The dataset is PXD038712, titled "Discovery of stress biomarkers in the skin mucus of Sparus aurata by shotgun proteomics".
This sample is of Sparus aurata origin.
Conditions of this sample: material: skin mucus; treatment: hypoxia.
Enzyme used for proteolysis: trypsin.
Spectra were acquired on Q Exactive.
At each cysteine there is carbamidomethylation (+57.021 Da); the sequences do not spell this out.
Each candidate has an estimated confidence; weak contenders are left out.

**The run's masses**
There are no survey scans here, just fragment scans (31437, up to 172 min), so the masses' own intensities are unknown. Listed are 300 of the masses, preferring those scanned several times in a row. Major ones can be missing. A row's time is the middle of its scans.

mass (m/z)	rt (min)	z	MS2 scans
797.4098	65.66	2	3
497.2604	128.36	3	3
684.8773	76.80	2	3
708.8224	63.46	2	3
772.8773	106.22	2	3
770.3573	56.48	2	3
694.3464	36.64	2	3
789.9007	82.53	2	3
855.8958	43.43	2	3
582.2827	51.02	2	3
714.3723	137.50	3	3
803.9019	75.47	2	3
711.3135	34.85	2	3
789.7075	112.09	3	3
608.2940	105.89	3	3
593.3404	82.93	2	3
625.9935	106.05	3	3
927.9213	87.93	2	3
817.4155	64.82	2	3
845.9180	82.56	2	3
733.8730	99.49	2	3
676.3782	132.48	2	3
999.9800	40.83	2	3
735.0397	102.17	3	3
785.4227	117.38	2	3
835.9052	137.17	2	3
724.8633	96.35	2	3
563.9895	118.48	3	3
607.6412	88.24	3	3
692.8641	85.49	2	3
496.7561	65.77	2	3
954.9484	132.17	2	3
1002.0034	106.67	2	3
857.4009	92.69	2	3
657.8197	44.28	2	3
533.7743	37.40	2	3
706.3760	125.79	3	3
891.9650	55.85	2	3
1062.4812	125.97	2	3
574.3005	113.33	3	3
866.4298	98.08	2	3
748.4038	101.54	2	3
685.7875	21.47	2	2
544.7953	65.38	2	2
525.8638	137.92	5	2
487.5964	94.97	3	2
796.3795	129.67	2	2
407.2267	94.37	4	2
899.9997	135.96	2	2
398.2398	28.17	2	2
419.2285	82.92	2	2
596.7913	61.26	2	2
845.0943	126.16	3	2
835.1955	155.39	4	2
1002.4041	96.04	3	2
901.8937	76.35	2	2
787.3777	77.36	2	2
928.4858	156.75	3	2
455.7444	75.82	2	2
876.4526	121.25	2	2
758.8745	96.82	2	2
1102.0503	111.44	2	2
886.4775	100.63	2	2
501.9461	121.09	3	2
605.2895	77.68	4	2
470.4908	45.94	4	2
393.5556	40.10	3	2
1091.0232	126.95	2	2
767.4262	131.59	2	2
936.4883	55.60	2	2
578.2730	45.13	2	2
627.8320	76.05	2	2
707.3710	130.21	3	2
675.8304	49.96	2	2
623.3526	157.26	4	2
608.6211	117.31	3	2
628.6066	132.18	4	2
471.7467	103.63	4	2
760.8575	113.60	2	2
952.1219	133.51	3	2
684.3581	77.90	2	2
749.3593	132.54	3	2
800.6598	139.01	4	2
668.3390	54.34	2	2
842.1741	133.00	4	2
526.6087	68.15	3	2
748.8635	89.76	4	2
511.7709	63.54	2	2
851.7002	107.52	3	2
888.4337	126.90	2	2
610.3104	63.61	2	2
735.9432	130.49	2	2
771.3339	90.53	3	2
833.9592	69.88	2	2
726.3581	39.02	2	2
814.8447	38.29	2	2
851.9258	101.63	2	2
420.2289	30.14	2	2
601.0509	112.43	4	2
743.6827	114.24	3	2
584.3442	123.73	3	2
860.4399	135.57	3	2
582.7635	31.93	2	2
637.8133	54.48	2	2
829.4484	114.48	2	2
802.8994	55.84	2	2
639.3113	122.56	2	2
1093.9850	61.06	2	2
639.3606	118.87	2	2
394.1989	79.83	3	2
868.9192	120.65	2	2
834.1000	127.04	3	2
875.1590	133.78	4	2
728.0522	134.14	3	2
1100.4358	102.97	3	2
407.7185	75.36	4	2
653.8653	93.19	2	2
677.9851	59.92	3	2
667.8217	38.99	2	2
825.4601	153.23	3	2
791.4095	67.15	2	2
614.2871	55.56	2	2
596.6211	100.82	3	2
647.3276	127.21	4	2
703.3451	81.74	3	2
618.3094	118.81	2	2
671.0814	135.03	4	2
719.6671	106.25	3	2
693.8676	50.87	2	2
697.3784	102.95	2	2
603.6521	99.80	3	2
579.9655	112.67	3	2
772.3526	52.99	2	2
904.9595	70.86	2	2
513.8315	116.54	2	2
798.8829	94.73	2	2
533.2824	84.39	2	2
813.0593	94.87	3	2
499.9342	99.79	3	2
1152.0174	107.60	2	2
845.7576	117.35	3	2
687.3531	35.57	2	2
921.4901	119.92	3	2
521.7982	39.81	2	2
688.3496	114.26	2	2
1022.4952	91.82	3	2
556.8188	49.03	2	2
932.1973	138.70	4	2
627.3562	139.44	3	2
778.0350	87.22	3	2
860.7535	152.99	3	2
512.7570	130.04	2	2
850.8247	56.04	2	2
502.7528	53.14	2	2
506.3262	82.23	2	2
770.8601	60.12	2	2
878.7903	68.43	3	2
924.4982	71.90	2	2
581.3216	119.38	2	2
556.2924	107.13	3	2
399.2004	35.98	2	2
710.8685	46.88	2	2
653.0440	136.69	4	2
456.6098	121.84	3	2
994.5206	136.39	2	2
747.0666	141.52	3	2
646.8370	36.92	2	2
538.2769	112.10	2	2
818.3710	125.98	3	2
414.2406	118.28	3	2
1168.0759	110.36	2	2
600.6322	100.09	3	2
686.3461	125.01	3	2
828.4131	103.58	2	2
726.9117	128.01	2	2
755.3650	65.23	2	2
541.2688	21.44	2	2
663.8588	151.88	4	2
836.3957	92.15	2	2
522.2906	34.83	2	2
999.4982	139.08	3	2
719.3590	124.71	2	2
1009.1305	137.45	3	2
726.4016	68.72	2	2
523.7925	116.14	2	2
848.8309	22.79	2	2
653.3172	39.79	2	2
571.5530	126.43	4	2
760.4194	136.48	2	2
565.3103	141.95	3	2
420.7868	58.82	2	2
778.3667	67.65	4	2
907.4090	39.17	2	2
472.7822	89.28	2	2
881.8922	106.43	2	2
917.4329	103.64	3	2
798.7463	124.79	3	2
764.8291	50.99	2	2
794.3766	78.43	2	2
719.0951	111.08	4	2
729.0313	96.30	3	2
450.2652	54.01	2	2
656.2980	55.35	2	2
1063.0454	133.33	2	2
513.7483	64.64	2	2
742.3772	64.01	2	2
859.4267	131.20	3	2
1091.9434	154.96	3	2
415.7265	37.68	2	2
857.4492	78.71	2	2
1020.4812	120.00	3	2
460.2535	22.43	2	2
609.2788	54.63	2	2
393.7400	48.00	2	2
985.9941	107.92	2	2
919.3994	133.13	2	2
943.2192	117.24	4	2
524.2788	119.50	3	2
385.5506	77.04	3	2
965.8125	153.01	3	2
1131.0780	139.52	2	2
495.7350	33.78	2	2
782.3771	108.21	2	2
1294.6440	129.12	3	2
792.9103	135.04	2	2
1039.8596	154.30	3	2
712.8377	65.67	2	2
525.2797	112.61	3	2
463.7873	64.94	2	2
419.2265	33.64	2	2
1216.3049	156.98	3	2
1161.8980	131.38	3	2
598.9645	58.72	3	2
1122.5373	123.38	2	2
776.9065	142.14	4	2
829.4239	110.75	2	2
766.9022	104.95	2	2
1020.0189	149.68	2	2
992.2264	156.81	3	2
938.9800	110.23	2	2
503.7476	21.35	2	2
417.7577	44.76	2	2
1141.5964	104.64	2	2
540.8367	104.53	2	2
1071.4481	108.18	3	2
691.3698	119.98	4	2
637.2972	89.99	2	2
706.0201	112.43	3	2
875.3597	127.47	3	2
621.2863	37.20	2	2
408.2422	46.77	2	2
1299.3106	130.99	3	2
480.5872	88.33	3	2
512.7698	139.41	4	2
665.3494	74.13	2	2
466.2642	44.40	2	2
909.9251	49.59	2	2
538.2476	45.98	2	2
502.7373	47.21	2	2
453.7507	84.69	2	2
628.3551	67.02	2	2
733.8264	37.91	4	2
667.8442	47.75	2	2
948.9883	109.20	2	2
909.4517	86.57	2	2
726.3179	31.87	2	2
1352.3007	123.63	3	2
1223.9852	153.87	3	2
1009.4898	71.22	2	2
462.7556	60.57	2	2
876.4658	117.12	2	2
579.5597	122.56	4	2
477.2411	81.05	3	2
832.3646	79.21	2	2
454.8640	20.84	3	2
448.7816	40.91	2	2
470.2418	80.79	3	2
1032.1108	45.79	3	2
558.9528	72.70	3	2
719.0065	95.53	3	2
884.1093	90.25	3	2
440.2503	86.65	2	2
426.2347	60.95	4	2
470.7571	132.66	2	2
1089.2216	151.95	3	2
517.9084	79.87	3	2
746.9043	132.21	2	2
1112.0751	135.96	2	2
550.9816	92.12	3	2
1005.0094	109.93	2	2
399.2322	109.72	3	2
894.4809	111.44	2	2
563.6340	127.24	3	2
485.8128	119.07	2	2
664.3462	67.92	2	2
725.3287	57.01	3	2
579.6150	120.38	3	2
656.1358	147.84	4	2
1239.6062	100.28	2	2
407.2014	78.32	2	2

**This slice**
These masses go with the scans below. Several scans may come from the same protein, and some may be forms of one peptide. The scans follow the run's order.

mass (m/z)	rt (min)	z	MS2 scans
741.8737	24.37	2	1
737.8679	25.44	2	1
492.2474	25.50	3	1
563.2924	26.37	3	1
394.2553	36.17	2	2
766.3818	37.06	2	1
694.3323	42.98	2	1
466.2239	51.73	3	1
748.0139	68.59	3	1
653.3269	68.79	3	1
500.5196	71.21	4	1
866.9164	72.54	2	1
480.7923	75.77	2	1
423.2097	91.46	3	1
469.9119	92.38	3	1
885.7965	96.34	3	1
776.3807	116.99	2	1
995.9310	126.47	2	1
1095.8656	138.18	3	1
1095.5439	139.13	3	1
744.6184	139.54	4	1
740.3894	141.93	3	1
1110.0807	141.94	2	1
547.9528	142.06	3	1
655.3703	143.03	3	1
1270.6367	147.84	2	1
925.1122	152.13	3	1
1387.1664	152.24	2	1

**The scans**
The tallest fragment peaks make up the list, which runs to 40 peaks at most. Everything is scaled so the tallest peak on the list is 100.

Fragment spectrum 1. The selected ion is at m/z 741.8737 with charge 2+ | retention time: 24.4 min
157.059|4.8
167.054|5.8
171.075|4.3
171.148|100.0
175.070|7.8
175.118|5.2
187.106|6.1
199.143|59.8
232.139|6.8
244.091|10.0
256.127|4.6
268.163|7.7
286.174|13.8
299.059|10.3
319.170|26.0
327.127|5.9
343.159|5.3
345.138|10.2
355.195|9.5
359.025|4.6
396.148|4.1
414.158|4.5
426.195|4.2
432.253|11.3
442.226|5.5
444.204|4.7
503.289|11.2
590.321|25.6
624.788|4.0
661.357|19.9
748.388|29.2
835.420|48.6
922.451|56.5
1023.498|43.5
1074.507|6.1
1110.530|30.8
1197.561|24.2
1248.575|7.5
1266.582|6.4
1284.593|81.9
Interpreted peaks:
y1 +R: 175.118
y2 +G: 232.139
y3 +S: 319.170
y4 +I: 432.253
y5 +A: 503.289
y6 +S: 590.321
y7 +A: 661.357
y8 +S: 748.388
y9 +S: 835.420
y10 +S: 922.451
y11 +T: 1023.498
y12 +S: 1110.530
y13 +S: 1197.561
y14 +S: 1284.593
b2 +VV: 199.143
b3 +S: 286.174
y14-H2O: 1266.582
b3-H2O: 268.163
b4-H2O: 355.195
b5-H2O: 442.226
a2: 171.148
int(SS-H2O): 157.059
int(SS): 175.070
int(VS): 187.106
Potential peptides:
1. VVSSSTSSSASAISGR | firm, 99%

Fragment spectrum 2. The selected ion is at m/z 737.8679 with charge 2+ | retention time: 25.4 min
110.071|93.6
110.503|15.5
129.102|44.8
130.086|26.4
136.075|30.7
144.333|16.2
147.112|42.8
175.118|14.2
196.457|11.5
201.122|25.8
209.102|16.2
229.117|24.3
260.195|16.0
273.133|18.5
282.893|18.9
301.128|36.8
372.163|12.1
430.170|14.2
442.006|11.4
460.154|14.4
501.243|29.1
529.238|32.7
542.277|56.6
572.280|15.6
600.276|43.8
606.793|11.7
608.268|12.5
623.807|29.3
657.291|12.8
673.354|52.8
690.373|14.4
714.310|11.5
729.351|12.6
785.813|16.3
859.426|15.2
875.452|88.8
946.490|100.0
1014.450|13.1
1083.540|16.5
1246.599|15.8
Interpreted peaks:
y1 +K: 147.112
y2 +I: 260.195
y6: 690.373
y9 +GGA: 875.452
y10 +A: 946.490
y11 +H: 1083.540
y11^2: 542.277
y12 +Y: 1246.599
y12^2: 623.807
b2 +VE: 229.117
b4 +YH: 529.238
b5 +A: 600.276
b6 +G: 657.291
b7 +G: 714.310
b10 +ATQ: 1014.450
b12^2 +NS: 608.268
y1-H2O: 129.102
y1-NH3: 130.086
y6-NH3: 673.354
a2: 201.122
a4: 501.243
a5: 572.280
precursor-NH3^2: 729.351
int(HA): 209.102
int(YH-CO): 273.133
int(YH): 301.128
int(YHA): 372.163
int(EYH): 430.170
Imm-H: 110.071
Imm-Y: 136.075
Potential peptides:
1. VEYHAGGATQNSIK | firm, 99%

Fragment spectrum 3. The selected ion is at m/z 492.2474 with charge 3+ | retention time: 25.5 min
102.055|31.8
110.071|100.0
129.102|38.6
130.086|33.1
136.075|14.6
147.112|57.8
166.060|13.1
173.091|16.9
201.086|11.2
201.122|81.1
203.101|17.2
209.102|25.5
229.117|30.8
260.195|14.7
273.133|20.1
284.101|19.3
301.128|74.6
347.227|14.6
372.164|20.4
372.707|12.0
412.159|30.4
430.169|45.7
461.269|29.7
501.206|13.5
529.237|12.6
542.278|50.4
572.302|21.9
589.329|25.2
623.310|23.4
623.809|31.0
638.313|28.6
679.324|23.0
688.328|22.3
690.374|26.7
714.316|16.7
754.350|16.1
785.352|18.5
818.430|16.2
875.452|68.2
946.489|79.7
The same neutral mass as scan 2, at another charge and at about the same time. The peaks in common include that scan's b7, y1, y2, y6, y9, y10, y11^2 and y12^2.
Interpreted peaks:
y1 +K: 147.112
y2 +I: 260.195
y3 +S: 347.227
y4 +N: 461.269
y5 +Q: 589.329
y6 +T: 690.374
y8 +GA: 818.430
y9 +G: 875.452
y10 +A: 946.489
y11^2 +H: 542.278
y12^2 +Y: 623.809
y13^2 +E: 688.328
b2 +VE: 229.117
b4 +YH: 529.237
b7 +AGG: 714.316
b8 +A: 785.352
y1-H2O: 129.102
y1-NH3: 130.086
y5-NH3: 572.302
y13-H2O^2: 679.324
a2: 201.122
int(AT): 173.091
int(HA): 209.102
int(YH-CO): 273.133
int(YH): 301.128
int(YHA): 372.164
int(EYH-H2O): 412.159
int(EYH): 430.169
int(EYHA): 501.206
Imm-E: 102.055
Imm-H: 110.071
Imm-Y: 136.075
Potential peptides:
1. VEYHAGGATQNSIK | firm, 99%

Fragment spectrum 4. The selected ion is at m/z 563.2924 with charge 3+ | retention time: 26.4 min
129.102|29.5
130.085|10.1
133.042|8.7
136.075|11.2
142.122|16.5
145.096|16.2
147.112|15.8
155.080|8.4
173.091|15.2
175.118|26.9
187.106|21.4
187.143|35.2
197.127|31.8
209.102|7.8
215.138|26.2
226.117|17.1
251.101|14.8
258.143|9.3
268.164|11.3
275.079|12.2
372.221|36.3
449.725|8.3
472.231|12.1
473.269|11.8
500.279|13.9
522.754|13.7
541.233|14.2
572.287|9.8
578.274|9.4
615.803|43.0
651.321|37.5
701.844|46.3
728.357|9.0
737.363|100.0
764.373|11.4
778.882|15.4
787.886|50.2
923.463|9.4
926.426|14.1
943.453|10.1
Interpreted peaks:
y1 +R: 175.118
y7: 943.453
y7^2: 472.231
y8^2 +T: 522.754
y9^2 +V: 572.287
y10^2 +S: 615.803
y11^2 +A: 651.321
y12^2 +T: 701.844
y13^2 +A: 737.363
y14^2 +T: 787.886
b2 +IT: 215.138
y7-NH3: 926.426
y13-H2O^2: 728.357
y14-H2O^2: 778.882
b2-H2O: 197.127
b3-H2O: 268.164
a2: 187.143
int(TA-CO): 145.096
int(TA-H2O): 155.080
int(TA): 173.091
int(SV): 187.106
int(ASV): 258.143
Potential peptides:
1. ITATASVTPEQERER | firm, 99%

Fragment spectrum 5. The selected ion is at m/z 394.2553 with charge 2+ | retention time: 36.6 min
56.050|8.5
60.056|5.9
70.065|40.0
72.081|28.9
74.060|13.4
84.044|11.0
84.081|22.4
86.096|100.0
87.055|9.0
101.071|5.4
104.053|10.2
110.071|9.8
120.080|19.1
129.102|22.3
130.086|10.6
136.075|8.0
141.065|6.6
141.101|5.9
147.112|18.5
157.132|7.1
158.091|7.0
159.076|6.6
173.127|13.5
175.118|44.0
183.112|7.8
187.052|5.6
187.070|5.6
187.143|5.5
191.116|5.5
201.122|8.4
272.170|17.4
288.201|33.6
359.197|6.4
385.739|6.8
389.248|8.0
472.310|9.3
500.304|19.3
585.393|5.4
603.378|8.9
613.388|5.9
Interpreted peaks:
y1 +R: 175.118
y2 +I: 288.201
y3 +T: 389.248
b5: 500.304
b6 +I: 613.388
y1-NH3: 158.091
a5: 472.310
a6: 585.393
precursor-NH3^2: 385.739
Imm-T: 74.060
Imm-L/I: 86.096
Potential peptides:
1. ILTATIR | speculative, 15%
2. TALLTLR | speculative, 10%
3. ITALTLR | speculative, 5%

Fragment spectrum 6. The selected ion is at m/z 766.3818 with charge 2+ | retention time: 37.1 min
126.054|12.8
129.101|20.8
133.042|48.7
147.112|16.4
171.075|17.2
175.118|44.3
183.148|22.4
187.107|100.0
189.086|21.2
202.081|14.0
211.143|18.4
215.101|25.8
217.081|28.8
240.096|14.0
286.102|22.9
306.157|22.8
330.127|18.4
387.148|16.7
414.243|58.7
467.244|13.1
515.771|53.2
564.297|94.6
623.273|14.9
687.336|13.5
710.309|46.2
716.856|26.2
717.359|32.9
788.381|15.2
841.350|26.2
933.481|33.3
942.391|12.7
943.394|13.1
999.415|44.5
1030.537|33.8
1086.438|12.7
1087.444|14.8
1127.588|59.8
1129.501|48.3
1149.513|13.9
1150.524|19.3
Interpreted peaks:
y1 +K: 147.112
y9: 933.481
y9^2: 467.244
y10 +P: 1030.537
y10^2: 515.771
y11 +P: 1127.588
y11^2: 564.297
b2 +SE: 217.081
y1-H2O: 129.101
b3-H2O: 286.102
b4-H2O: 387.148
a2: 189.086
Potential peptides:
1. SESTPPPSDSTVSLK | good, 90%
Probably co-isolated: DVDNSGTMSSTEMR (2+), giving y1 175.118, b2 215.101, y2 306.157, b3 330.127, y5 623.273, y6 710.309, y7 841.350, y8 942.391, y9 999.415

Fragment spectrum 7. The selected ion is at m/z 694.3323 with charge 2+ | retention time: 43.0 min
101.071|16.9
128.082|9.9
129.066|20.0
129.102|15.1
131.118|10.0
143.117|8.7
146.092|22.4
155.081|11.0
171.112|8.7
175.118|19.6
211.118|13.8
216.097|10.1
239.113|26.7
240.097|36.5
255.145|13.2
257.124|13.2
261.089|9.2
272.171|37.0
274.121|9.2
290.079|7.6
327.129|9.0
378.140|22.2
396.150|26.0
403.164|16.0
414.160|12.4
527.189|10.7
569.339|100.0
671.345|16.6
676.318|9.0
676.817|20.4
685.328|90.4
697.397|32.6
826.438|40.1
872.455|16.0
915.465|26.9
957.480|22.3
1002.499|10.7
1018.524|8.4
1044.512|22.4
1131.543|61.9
Interpreted peaks:
y1 +R: 175.118
y2 +P: 272.171
y5 +PSL: 569.339
y6 +Q: 697.397
y7 +E: 826.438
y8 +M: 957.480
y9 +S: 1044.512
y10 +S: 1131.543
b2 +QQ: 257.124
y2-NH3: 255.145
b2-H2O: 239.113
b2-NH3: 240.097
b3-NH3: 327.129
b4-NH3: 414.160
a1: 101.071
precursor-H2O^2: 685.328
int(QS): 216.097
int(ME): 261.089
Potential peptides:
1. QQSSMEQPSLPR | firm, 99%

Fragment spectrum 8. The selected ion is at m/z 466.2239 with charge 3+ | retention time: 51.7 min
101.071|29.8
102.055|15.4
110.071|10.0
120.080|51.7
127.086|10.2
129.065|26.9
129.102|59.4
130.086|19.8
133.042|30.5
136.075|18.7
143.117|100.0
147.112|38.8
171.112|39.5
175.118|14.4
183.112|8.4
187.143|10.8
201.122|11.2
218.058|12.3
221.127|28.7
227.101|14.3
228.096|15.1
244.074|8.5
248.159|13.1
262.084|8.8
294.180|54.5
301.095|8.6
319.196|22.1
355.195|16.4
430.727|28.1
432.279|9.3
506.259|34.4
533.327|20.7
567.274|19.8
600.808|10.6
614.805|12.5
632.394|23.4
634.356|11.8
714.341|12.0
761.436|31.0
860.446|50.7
Interpreted peaks:
y1 +K: 147.112
y2 +F: 294.180
y4 +PD: 506.259
y5 +K: 634.356
y7 +PE: 860.446
y7^2: 430.727
b2 +AG: 129.065
y1-H2O: 129.102
y1-NH3: 130.086
a2: 101.071
int(PEK): 355.195
int(PEKPD): 567.274
int(PEKPDF): 714.341
Imm-E: 102.055
Imm-F: 120.080
Imm-C(cam): 133.042
Potential peptides:
1. AGCTFPEKPDFK | firm, 99%

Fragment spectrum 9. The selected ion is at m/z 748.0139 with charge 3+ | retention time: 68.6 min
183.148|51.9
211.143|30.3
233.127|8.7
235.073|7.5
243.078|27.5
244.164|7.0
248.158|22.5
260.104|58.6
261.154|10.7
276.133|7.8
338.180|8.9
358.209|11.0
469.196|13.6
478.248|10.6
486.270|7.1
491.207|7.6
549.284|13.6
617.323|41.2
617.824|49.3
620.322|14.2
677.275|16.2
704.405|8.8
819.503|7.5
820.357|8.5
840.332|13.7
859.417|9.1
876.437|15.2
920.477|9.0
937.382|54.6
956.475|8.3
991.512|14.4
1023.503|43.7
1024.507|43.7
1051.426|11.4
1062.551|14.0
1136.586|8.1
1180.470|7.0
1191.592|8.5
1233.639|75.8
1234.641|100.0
Interpreted peaks:
y2 +NK: 261.154
y4 +DD: 491.207
y6 +GE: 677.275
y7 +Y: 840.332
y8 +P: 937.382
y8^2: 469.196
y9 +N: 1051.426
y10 +E: 1180.470
b3 +ISH: 338.180
b7: 704.405
b9 +SE: 920.477
b10 +A: 991.512
b11 +A: 1062.551
b12 +E: 1191.592
Potential peptides:
1. ISHLGPVSEAAENPYGEDDNK | firm, 99%
Probably co-isolated: MQPIFQQAATETK (2+), giving y2 248.158, b2 260.104, y4 478.248, y5 549.284, y6 620.322, y8 876.437, y9 1023.503, y10 1136.586, y11 1233.639

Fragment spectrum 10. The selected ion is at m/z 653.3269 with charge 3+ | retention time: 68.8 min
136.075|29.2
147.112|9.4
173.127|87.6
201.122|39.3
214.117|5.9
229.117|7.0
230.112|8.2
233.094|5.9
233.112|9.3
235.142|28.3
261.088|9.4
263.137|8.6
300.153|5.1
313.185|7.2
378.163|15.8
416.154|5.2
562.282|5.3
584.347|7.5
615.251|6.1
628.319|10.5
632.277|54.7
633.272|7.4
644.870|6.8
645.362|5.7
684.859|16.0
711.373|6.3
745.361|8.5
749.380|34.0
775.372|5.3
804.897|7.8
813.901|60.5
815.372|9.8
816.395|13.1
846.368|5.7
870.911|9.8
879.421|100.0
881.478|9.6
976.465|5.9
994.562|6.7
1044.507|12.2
Interpreted peaks:
y1 +K: 147.112
y5: 584.347
y10^2: 628.319
y11^2 +I: 684.859
y12^2 +E: 749.380
y13^2 +E: 813.901
y14^2 +M: 879.421
b2 +SL: 201.122
y13-H2O^2: 804.897
y14-NH3^2: 870.911
a2: 173.127
int(ME-CO): 233.094
int(ME): 261.088
Potential peptides:
1. SLMEEIQEREESPRPK | good, 90%

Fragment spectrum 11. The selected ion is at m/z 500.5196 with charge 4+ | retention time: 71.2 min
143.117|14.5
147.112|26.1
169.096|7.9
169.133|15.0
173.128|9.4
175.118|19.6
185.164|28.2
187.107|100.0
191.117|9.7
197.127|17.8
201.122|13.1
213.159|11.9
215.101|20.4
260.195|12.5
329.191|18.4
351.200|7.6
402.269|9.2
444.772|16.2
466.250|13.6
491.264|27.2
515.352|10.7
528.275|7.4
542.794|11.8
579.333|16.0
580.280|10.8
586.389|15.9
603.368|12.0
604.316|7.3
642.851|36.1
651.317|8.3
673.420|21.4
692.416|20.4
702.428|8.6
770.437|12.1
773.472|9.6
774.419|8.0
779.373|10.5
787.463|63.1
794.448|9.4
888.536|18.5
Interpreted peaks:
y1 +K: 147.112
b2 +IV: 213.159
y14-NH3^2: 779.373
a2: 185.164
Potential peptides:
1. IVVLTQGKDETTMALHDK | tentative, 50%
2. YHPDDITARKAESLAALK | speculative, 10%

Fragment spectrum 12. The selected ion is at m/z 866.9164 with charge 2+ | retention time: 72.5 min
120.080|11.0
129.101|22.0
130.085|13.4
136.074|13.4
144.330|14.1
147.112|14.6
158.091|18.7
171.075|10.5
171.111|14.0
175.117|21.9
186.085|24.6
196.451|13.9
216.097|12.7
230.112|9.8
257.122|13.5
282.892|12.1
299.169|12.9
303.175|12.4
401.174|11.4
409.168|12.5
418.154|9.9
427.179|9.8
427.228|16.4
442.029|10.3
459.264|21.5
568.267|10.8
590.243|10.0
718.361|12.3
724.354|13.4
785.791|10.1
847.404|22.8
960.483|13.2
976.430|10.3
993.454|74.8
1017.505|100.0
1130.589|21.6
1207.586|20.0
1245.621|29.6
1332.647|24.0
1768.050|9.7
Interpreted peaks:
y1 +R: 175.117
y2 +Q: 303.175
y4 +GV: 459.264
y6 +CV: 718.361
y7 +E: 847.404
y8 +L: 960.483
y9 +G: 1017.505
y10 +I: 1130.589
y11 +D: 1245.621
y12 +S: 1332.647
b2 +NA: 186.085
b4 +NT: 401.174
a2: 158.091
int(IG): 171.111
int(NT): 216.097
int(NTSD): 418.154
Potential peptides:
1. NANTSDIGLECVGVQR | firm, 99%

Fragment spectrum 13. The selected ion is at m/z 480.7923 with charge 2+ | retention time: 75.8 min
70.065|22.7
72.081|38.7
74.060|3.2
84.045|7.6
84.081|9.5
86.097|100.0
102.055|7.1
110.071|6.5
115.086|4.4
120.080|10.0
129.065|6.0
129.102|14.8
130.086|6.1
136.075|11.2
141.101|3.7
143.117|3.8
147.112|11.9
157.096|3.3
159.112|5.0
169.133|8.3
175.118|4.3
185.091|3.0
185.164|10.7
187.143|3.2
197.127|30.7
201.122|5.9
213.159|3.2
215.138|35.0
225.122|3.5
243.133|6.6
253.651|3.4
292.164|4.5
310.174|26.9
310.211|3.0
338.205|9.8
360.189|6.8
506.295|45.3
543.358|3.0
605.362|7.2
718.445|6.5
Interpreted peaks:
y1 +K: 147.112
y2 +Y: 310.174
y4 +PV: 506.295
y4^2: 253.651
y5 +V: 605.362
y6 +L: 718.445
b2 +EI: 243.133
y1-H2O: 129.102
y1-NH3: 130.086
y2-H2O: 292.164
b2-H2O: 225.122
b3-H2O: 338.205
a1: 102.055
a2: 215.138
int(VP-CO): 169.133
int(LV-CO): 185.164
int(VP): 197.127
int(LV): 213.159
int(LVP): 310.211
int(PVY): 360.189
Imm-P: 70.065
Imm-V: 72.081
Imm-E-H2O: 84.045
Imm-K-NH3: 84.081
Imm-L/I: 86.097
Imm-Y: 136.075
Potential peptides:
1. EILVPVYK | firm, 99%

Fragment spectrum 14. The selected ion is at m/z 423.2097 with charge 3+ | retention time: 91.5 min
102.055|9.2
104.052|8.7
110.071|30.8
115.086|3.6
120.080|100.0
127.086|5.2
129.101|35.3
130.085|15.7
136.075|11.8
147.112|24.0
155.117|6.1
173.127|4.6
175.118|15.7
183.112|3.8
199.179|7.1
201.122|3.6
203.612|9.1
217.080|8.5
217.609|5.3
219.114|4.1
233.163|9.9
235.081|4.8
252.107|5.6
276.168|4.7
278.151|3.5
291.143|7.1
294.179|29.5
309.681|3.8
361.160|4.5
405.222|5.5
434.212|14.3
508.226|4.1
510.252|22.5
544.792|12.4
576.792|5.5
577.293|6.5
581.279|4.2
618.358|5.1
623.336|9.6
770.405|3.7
Interpreted peaks:
y1 +K: 147.112
y2 +F: 294.179
y4 +SE: 510.252
y5 +I: 623.336
y6 +F: 770.405
y1-H2O: 129.101
y1-NH3: 130.085
y2-H2O: 276.168
b2-CH4SO: 183.112
b4-CH4SO: 434.212
b5-CH4SO: 581.279
a2: 219.114
int(IS-CO): 173.127
int(IS): 201.122
int(SE): 217.080
int(NH): 252.107
Imm-E: 102.055
Imm-M: 104.052
Imm-H: 110.071
Imm-F: 120.080
Potential peptides:
1. M(+15.99)VNHFISEFK | firm, 99%

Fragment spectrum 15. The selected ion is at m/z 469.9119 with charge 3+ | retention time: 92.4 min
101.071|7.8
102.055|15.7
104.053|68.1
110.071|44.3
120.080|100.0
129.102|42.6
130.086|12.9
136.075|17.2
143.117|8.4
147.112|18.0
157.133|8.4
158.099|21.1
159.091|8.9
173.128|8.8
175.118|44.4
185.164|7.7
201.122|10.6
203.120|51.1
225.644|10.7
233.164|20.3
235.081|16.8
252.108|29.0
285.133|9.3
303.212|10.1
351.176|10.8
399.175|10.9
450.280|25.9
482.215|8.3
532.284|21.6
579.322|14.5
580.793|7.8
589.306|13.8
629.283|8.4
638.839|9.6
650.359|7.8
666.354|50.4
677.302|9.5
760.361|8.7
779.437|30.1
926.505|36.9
Interpreted peaks:
y1 +R: 175.118
y2 +K: 303.212
y3 +F: 450.280
y3^2: 225.644
y4 +E: 579.322
y5 +S: 666.354
y6 +I: 779.437
y7 +F: 926.505
y8^2 +H: 532.284
y9^2 +N: 589.306
y10^2 +V: 638.839
b4: 482.215
b5 +F: 629.283
y9-NH3^2: 580.793
a2: 203.120
int(IS-CO): 173.128
int(IS): 201.122
int(NH): 252.108
int(HF): 285.133
int(VNH): 351.176
int(NHF): 399.175
Imm-E: 102.055
Imm-M: 104.053
Imm-H: 110.071
Imm-F: 120.080
Potential peptides:
1. MVNHFISEFKR | firm, 99%

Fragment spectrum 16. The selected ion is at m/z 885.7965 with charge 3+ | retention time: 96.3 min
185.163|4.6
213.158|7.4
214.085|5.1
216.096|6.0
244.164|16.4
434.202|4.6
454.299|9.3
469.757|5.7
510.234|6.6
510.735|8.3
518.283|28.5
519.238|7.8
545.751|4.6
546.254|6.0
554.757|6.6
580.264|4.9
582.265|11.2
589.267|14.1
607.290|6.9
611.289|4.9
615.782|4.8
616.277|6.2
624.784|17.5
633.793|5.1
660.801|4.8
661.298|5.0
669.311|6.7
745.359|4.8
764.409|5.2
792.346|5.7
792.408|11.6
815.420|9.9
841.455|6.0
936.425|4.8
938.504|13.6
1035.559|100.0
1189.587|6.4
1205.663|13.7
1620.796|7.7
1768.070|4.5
Interpreted peaks:
y2 +PK: 244.164
y4 +PL: 454.299
y8: 841.455
y9 +P: 938.504
y9^2: 469.757
y10 +P: 1035.559
y10^2: 518.283
y12 +GL: 1205.663
b6: 607.290
b9 +SQN: 936.425
b10^2 +T: 519.238
b11^2 +A: 554.757
b13^2 +SA: 633.793
b14^2 +A: 669.311
b17 +LGL: 1620.796
b10-H2O^2: 510.234
b11-H2O^2: 545.751
b12-H2O^2: 589.267
b13-H2O^2: 624.784
b14-NH3^2: 660.801
b16-H2O^2: 745.359
int(SQ): 216.096
int(PPGAMQ): 582.265
b10-H2O^2 isotope: 510.735
b11-H2O^2 isotope: 546.254
b14-NH3^2 isotope: 661.298
Potential peptides:
1. AAQHQASQNTASAALGLPPGAMQPLPK | good, 90%

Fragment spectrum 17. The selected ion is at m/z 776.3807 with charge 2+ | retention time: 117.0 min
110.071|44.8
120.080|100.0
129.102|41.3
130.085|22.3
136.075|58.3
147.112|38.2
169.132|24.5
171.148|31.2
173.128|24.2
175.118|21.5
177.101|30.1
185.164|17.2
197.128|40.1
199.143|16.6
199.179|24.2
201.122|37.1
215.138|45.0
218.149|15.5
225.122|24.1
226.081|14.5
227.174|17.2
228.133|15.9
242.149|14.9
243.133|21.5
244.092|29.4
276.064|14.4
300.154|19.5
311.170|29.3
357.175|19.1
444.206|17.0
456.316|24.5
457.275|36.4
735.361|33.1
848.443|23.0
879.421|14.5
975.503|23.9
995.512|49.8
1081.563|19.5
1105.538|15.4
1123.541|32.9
Interpreted peaks:
y1 +K: 147.112
y2 +A: 218.149
y9: 975.503
b2 +EL: 243.133
b3 +G: 300.154
y1-H2O: 129.102
y1-NH3: 130.085
y2-NH3: 201.122
b2-H2O: 225.122
a2: 215.138
Imm-F: 120.080
Potential peptides:
1. ELGFETDDIAEIAK selected as M+1 | fair, 70%

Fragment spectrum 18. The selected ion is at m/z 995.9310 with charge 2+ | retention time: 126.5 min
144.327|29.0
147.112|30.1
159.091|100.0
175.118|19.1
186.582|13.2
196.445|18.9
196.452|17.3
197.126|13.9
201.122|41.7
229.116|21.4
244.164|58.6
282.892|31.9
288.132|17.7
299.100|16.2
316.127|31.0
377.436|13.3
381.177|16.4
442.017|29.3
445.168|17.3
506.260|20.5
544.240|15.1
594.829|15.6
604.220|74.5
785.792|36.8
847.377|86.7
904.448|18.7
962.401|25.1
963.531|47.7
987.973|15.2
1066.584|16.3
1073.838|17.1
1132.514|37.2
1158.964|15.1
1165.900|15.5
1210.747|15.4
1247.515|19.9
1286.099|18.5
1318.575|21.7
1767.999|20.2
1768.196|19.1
Interpreted peaks:
y1 +K: 147.112
y2 +P: 244.164
y4 +FD: 506.260
y7 +PED: 847.377
y8 +D: 962.401
y10 +GL: 1132.514
y11 +D: 1247.515
y12 +A: 1318.575
b2 +EV: 229.116
b4 +WE: 544.240
a2: 201.122
int(WE-CO): 288.132
int(WE): 316.127
int(WEE): 445.168
int(PEDFD): 604.220
Imm-W: 159.091
Potential peptides:
1. EVWEEADGLDPEDFDPK | firm, 99%

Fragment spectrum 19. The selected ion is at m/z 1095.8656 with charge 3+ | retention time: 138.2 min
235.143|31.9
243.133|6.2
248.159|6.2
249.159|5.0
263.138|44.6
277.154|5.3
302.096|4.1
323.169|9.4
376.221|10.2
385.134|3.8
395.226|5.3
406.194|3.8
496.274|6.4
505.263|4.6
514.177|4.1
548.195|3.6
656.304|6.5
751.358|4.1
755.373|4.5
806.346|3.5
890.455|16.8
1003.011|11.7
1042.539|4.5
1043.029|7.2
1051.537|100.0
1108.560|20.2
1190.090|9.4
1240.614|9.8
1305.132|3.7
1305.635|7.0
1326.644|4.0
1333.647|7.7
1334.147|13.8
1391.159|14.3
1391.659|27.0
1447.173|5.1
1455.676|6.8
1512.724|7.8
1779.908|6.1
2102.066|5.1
Interpreted peaks:
y2 +TK: 248.159
y3 +F: 395.226
y4 +T: 496.274
y5 +C: 656.304
y6 +V: 755.373
y11: 1326.644
y15: 1779.908
y15^2: 890.455
y17^2 +PQ: 1003.011
y18 +P: 2102.066
y18^2: 1051.537
y19^2 +N: 1108.560
y20^2 +Y: 1190.090
y21^2 +T: 1240.614
y22^2 +E: 1305.132
y23^2 +G: 1333.647
y24^2 +N(+0.98): 1391.159
y25^2 +E: 1455.676
b2 +VY: 263.138
b3 +L: 376.221
b4 +E: 505.263
b7 +N(+0.98)GE: 806.346
y18-H2O^2: 1042.539
y18-NH3^2: 1043.029
y25-NH3^2: 1447.173
a2: 235.143
int(LE): 243.133
int(YL-CO): 249.159
int(YL): 277.154
int(EN(+0.98)G): 302.096
int(PPQ): 323.169
int(YLE): 406.194
y22^2 isotope: 1305.635
y23^2 isotope: 1334.147
y24^2 isotope: 1391.659
Potential peptides:
1. VYLEN(+0.98)GETYNPPQPTVRPLMTEVCTFTK | good, 95%

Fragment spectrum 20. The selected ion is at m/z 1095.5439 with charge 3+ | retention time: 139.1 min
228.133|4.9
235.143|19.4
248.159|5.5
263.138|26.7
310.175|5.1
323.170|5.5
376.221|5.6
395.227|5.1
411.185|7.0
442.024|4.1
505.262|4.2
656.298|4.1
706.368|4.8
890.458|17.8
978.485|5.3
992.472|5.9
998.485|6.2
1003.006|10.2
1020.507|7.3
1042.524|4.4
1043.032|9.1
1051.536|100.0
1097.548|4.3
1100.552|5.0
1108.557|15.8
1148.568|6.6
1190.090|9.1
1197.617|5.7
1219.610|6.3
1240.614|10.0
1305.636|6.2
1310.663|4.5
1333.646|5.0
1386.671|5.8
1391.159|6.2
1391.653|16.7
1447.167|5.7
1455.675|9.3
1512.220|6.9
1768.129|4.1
Relative to scan 19, the neutral mass is about 0.97 Da lighter. Shared peaks include that scan's y5, y15^2, y17^2, y18^2, y19^2, y20^2, y21^2 and y23^2.
Interpreted peaks:
y2 +TK: 248.159
y3 +F: 395.227
y5 +CT: 656.298
y15^2: 890.458
y17^2 +PQ: 1003.006
y18^2 +P: 1051.536
y19^2 +N: 1108.557
y20^2 +Y: 1190.090
y21^2 +T: 1240.614
y23^2 +GE: 1333.646
b2 +VY: 263.138
b3 +L: 376.221
b4 +E: 505.262
y18-H2O^2: 1042.524
y18-NH3^2: 1043.032
a2: 235.143
int(PPQ): 323.170
Potential peptides:
1. VYLENGETYNPPQPTVRPLMTEVCTFTK | good, 90%

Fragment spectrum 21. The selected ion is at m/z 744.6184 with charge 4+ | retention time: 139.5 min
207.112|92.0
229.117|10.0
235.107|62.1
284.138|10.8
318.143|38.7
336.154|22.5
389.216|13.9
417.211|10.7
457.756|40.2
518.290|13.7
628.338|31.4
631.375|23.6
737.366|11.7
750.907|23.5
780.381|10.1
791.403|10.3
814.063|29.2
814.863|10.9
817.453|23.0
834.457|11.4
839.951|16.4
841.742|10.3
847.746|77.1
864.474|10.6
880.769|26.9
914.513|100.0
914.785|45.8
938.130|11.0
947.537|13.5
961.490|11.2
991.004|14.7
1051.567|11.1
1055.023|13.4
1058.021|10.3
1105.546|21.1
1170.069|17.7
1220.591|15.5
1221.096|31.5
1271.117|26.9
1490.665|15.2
Interpreted peaks:
y4: 518.290
y5 +L: 631.375
y6 +W: 817.453
y7 +P: 914.513
y7^2: 457.756
y8 +H: 1051.567
y13^2: 839.951
y16^2 +EWD: 1055.023
y17^2 +T: 1105.546
y17^3: 737.366
y18^2 +E: 1170.069
y18^3: 780.381
y19^2 +T: 1220.591
y19^3: 814.063
y20^2 +T: 1271.117
y20^3: 847.746
y21^3 +V: 880.769
y23^3 +AT: 938.130
b2 +YA: 235.107
b3 +T: 336.154
b3-H2O: 318.143
b4-H2O: 417.211
a2: 207.112
int(PW): 284.138
y19^2 isotope: 1221.096
Potential peptides:
1. YATVTTETEWDRLTQEHPWLLTER | firm, 99%

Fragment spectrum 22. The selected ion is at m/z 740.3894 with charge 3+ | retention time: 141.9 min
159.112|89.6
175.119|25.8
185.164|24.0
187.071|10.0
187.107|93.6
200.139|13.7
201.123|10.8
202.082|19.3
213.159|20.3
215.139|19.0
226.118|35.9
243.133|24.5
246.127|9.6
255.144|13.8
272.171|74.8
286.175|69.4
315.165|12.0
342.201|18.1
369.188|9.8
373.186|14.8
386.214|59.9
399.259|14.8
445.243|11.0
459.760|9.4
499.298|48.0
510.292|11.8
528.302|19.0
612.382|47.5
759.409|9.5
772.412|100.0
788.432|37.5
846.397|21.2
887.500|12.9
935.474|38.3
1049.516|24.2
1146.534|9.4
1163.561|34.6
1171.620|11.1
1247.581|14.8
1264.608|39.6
Interpreted peaks:
y1 +R: 175.119
y2 +P: 272.171
y3 +N: 386.214
y4 +L: 499.298
y5 +L: 612.382
y6 +C: 772.412
y7 +Y: 935.474
y8 +N: 1049.516
y9 +N: 1163.561
y10 +T: 1264.608
b2 +SV: 187.107
b3 +V: 286.175
b4 +I: 399.259
b5 +E: 528.302
y2-NH3: 255.144
y3-NH3: 369.188
y9-NH3: 1146.534
y10-NH3: 1247.581
b5-H2O: 510.292
a2: 159.112
int(VI-CO): 185.164
int(IS): 201.123
int(SN): 202.082
int(VI): 213.159
int(IT): 215.139
int(IE): 243.133
int(ISN): 315.165
int(VIE): 342.201
Potential peptides:
1. SVVIEISNITNNYCLLNPR | firm, 99%

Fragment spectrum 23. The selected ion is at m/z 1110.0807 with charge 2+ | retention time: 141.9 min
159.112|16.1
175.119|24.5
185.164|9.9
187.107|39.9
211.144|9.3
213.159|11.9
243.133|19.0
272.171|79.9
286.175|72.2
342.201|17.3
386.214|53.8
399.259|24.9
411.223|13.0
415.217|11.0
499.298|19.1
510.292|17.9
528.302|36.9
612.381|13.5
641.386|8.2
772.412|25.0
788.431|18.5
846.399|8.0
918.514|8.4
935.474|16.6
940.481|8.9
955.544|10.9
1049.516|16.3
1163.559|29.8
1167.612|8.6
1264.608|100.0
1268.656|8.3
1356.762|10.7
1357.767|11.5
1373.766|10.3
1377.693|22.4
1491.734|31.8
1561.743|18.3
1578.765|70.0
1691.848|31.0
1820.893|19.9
The same neutral mass as scan 22, at another charge and at about the same time. The peaks in common include that scan's y3, y4, y5, y6, y7, y8, y9 and y10.
Interpreted peaks:
y1 +R: 175.119
y2 +P: 272.171
y3 +N: 386.214
y4 +L: 499.298
y5 +L: 612.381
y6 +C: 772.412
y7 +Y: 935.474
y8 +N: 1049.516
y9 +N: 1163.559
y10 +T: 1264.608
y11 +I: 1377.693
y12 +N: 1491.734
y13 +S: 1578.765
y14 +I: 1691.848
y15 +E: 1820.893
b2 +SV: 187.107
b3 +V: 286.175
b4 +I: 399.259
b5 +E: 528.302
b6 +I: 641.386
b9 +SNI: 955.544
y13-NH3: 1561.743
b5-H2O: 510.292
a2: 159.112
int(VI-CO): 185.164
int(VI): 213.159
int(IE): 243.133
int(VIE): 342.201
Potential peptides:
1. SVVIEISNITNNYCLLNPR | firm, 99%

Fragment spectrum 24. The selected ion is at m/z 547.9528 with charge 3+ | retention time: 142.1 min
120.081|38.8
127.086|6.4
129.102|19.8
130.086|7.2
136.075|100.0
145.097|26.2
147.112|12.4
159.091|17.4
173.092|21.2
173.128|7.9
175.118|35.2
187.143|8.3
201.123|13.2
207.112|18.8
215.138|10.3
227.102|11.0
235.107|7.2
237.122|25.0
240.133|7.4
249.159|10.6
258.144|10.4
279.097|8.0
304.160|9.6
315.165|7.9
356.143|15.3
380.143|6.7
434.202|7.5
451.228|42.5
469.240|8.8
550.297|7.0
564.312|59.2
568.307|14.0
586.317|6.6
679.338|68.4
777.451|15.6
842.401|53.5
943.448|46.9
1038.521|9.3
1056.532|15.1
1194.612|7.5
Interpreted peaks:
y1 +R: 175.118
y2 +E: 304.160
y3 +F: 451.228
y4 +L: 564.312
y5 +D: 679.338
y6 +Y: 842.401
y7 +T: 943.448
y8 +L: 1056.532
b2 +AT: 173.092
b7: 586.317
y3-NH3: 434.202
y8-H2O: 1038.521
y10-H2O: 1194.612
b6-H2O: 469.240
b7-H2O: 568.307
a2: 145.097
int(SI-CO): 173.128
int(LT-CO): 187.143
int(SI): 201.123
int(LT): 215.138
int(GSI-H2O): 240.133
int(GSI): 258.144
int(YD): 279.097
int(GSIG): 315.165
int(TYD): 380.143
Imm-F: 120.081
Imm-Y: 136.075
Potential peptides:
1. ATGSIGVLTYDLFER | firm, 99%

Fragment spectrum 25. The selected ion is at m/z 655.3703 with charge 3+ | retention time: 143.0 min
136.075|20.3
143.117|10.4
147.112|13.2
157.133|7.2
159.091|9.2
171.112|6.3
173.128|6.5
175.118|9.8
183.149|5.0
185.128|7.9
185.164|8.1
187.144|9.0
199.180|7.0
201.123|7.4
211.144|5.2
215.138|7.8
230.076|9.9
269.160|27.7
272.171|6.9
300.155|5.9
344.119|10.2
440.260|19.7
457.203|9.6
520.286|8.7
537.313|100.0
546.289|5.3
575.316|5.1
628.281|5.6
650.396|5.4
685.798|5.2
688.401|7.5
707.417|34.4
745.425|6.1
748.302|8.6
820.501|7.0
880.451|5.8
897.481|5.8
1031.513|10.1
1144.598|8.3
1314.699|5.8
Interpreted peaks:
y1 +R: 175.118
y2 +P: 272.171
y4 +PA: 440.260
y5 +P: 537.313
y5^2: 269.160
y6 +I: 650.396
y7 +G: 707.417
y8 +I: 820.501
b2 +DN: 230.076
b3 +N: 344.119
b4 +L: 457.203
b9: 1031.513
b10 +L: 1144.598
b12 +IG: 1314.699
y5-NH3: 520.286
int(LG-CO): 143.117
int(LG): 171.112
int(IP-CO): 183.149
int(IP): 211.144
Potential peptides:
1. DNNLLGKFELIGIPPAPR | firm, 99%

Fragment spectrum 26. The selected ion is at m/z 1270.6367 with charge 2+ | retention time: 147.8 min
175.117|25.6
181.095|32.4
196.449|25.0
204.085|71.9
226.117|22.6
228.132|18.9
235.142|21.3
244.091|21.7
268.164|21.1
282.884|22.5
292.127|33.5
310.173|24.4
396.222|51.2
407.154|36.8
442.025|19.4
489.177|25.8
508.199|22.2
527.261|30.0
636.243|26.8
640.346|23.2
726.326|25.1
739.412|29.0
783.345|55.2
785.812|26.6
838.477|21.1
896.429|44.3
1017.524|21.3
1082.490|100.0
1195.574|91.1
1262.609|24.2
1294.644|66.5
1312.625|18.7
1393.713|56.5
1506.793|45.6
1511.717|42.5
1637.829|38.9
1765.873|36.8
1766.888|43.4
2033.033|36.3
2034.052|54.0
Interpreted peaks:
y2 +YK: 310.173
y6: 726.326
y7 +G: 783.345
y8 +I: 896.429
y10 +GE: 1082.490
y11 +L: 1195.574
y12 +V: 1294.644
y13 +V: 1393.713
y14 +I: 1506.793
y15 +M: 1637.829
y19: 2033.033
b2 +YQ: 292.127
b3 +D: 407.154
b4 +T: 508.199
int(IGG): 228.132
int(QD): 244.091
int(PGI): 268.164
int(PGIQ): 396.222
int(PGIQM): 527.261
int(PGIQMI): 640.346
y19 isotope: 2034.052
Potential peptides:
1. YQDTPGIQMIVVLGEIGGTEEYK | firm, 99%

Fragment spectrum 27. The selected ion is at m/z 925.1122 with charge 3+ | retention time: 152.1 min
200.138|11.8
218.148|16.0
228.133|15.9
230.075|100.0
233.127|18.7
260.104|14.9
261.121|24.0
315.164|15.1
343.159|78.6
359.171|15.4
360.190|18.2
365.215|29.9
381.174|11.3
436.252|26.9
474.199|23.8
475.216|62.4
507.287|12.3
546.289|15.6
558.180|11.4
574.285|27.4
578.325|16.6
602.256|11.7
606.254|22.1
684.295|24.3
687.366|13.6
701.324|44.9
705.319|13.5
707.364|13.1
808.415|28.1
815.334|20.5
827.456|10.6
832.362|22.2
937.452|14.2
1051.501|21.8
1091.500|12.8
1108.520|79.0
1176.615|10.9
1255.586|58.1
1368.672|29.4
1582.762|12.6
Interpreted peaks:
y2 +AK: 218.148
y3 +F: 365.215
y4 +A: 436.252
y5 +A: 507.287
y6 +A: 578.325
y7 +E: 707.364
y8 +T: 808.415
y9 +E: 937.452
y10 +N: 1051.501
y11 +G: 1108.520
y12 +F: 1255.586
y13 +L: 1368.672
y15 +DV: 1582.762
b2 +DN: 230.075
b3 +L: 343.159
b4 +M: 474.199
b5 +Q: 602.256
b6 +V: 701.324
b7 +M: 832.362
y2-H2O: 200.138
y11-NH3: 1091.500
b6-NH3: 684.295
b7-NH3: 815.334
a3: 315.164
int(NL): 228.133
int(PY-CO): 233.127
int(MQ): 260.104
int(PY): 261.121
int(NLM): 359.171
int(PYV): 360.190
int(PYVD): 475.216
int(PYVDV): 574.285
int(PYVDVL): 687.366
Potential peptides:
1. DNLMQVMPYVDVLFGNETEAAAFAK | firm, 99%

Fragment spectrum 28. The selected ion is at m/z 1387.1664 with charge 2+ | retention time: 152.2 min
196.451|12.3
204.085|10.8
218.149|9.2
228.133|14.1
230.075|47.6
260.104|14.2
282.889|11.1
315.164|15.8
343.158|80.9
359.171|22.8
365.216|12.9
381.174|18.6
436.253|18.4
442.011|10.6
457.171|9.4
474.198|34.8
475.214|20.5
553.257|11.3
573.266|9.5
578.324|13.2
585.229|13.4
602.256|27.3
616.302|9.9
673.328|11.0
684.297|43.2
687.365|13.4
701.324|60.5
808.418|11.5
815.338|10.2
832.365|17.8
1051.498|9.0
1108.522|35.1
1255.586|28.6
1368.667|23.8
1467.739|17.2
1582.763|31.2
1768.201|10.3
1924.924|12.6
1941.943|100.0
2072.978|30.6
The same neutral mass as scan 27, in a different charge state and at about the same time. Shared peaks include that scan's y4, y6, y8, y10, y11, y12, y13 and y15.
Interpreted peaks:
y2 +AK: 218.149
y3 +F: 365.216
y4 +A: 436.253
y6 +AA: 578.324
y8 +TE: 808.418
y10 +NE: 1051.498
y11 +G: 1108.522
y12 +F: 1255.586
y13 +L: 1368.667
y14 +V: 1467.739
y15 +D: 1582.763
y18 +PYV: 1941.943
y19 +M: 2072.978
b2 +DN: 230.075
b3 +L: 343.158
b4 +M: 474.198
b5 +Q: 602.256
b6 +V: 701.324
b7 +M: 832.365
y18-NH3: 1924.924
b4-NH3: 457.171
b5-NH3: 585.229
b6-NH3: 684.297
b7-NH3: 815.338
a3: 315.164
a6: 673.328
int(NL): 228.133
int(MQ): 260.104
int(NLM): 359.171
int(PYVD): 475.214
int(PYVDVL): 687.365
Potential peptides:
1. DNLMQVMPYVDVLFGNETEAAAFAK | firm, 99%

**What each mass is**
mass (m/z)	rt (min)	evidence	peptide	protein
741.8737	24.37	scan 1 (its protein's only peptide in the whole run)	VVSSSTSSSASAISGR	Keratin, type I cytoskeletal 13-like (A0A671WDD1) (or a close relative) (rests on one peptide)
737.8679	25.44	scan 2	VEYHAGGATQNSIK	ADK
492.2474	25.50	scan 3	VEYHAGGATQNSIK	ADK
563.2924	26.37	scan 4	ITATASVTPEQERER	SLK
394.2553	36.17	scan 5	ILTATIR (only a guess)	-
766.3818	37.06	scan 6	SESTPPPSDSTVSLK	Echinoderm microtubule-associated protein-like 4 (A0A671XS99)
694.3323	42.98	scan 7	QQSSMEQPSLPR	myo1eb
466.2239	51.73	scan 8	AGCTFPEKPDFK	ADK
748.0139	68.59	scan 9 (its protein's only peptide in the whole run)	ISHLGPVSEAAENPYGEDDNK	INTS14 (rests on one peptide)
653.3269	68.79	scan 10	SLMEEIQEREESPRPK	Echinoderm microtubule-associated protein-like 4 (A0A671XS99)
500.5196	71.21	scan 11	IVVLTQGKDETTMALHDK (only a guess)	ADK, if the peptide is right
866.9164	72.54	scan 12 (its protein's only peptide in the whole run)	NANTSDIGLECVGVQR	TXNRD1 (rests on one peptide)
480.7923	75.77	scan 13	EILVPVYK	a variant or close relative of ACLY
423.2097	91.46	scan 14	M(+15.99)VNHFISEFK	a variant or close relative of HSPA8
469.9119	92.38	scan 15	MVNHFISEFKR	a variant or close relative of HSPA8
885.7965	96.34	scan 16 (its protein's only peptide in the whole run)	AAQHQASQNTASAALGLPPGAMQPLPK	MBNL3 (rests on one peptide)
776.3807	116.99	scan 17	ELGFETDDIAEIAK selected as M+1 (uncertain)	a variant or close relative of ADK, if the peptide is right
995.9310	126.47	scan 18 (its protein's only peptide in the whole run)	EVWEEADGLDPEDFDPK	NUCB2 (rests on one peptide)
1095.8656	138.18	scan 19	VYLEN(+0.98)GETYNPPQPTVRPLMTEVCTFTK	apnl
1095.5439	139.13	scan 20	VYLENGETYNPPQPTVRPLMTEVCTFTK	apnl
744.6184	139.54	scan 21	YATVTTETEWDRLTQEHPWLLTER	ACLY
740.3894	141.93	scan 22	SVVIEISNITNNYCLLNPR	apnl
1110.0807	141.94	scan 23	SVVIEISNITNNYCLLNPR	apnl
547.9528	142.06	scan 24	ATGSIGVLTYDLFER	apnl
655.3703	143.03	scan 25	DNNLLGKFELIGIPPAPR	a variant or close relative of HSPA8
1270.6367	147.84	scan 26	YQDTPGIQMIVVLGEIGGTEEYK	ACLY
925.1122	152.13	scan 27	DNLMQVMPYVDVLFGNETEAAAFAK	ADK
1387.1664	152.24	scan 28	DNLMQVMPYVDVLFGNETEAAAFAK	ADK

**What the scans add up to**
- Scans 2, 3, 8, 27 and 28: 3 peptides of adenosine kinase (ADK, A0A671YU26). These scans cover residues 84-97, 234-258 and 394-405 of its 405 residues. Scans 11 and 17 may belong here too.
- Scans 6 and 10: 2 peptides of Echinoderm microtubule-associated protein-like 4 (LOC115597163, A0A671XS99). These scans cover residues 124-139 and 959-973 of its 997 residues.
- Scans 13, 21 and 26: 3 peptides of ATP-citrate synthase (ACLY, A0A671Y113) or of its close relatives.
- Scans 14, 15 and 25: 3 peptides of Heat shock protein 8 (HSPA8, A0A671U983) or of its close relatives.
- Scans 19, 20, 22, 23 and 24: 3 peptides of DELTA-sagatoxin-Srs1a-like (apnl, A0A671XUX8). These scans cover residues 17-63 and 68-82 of its 186 residues.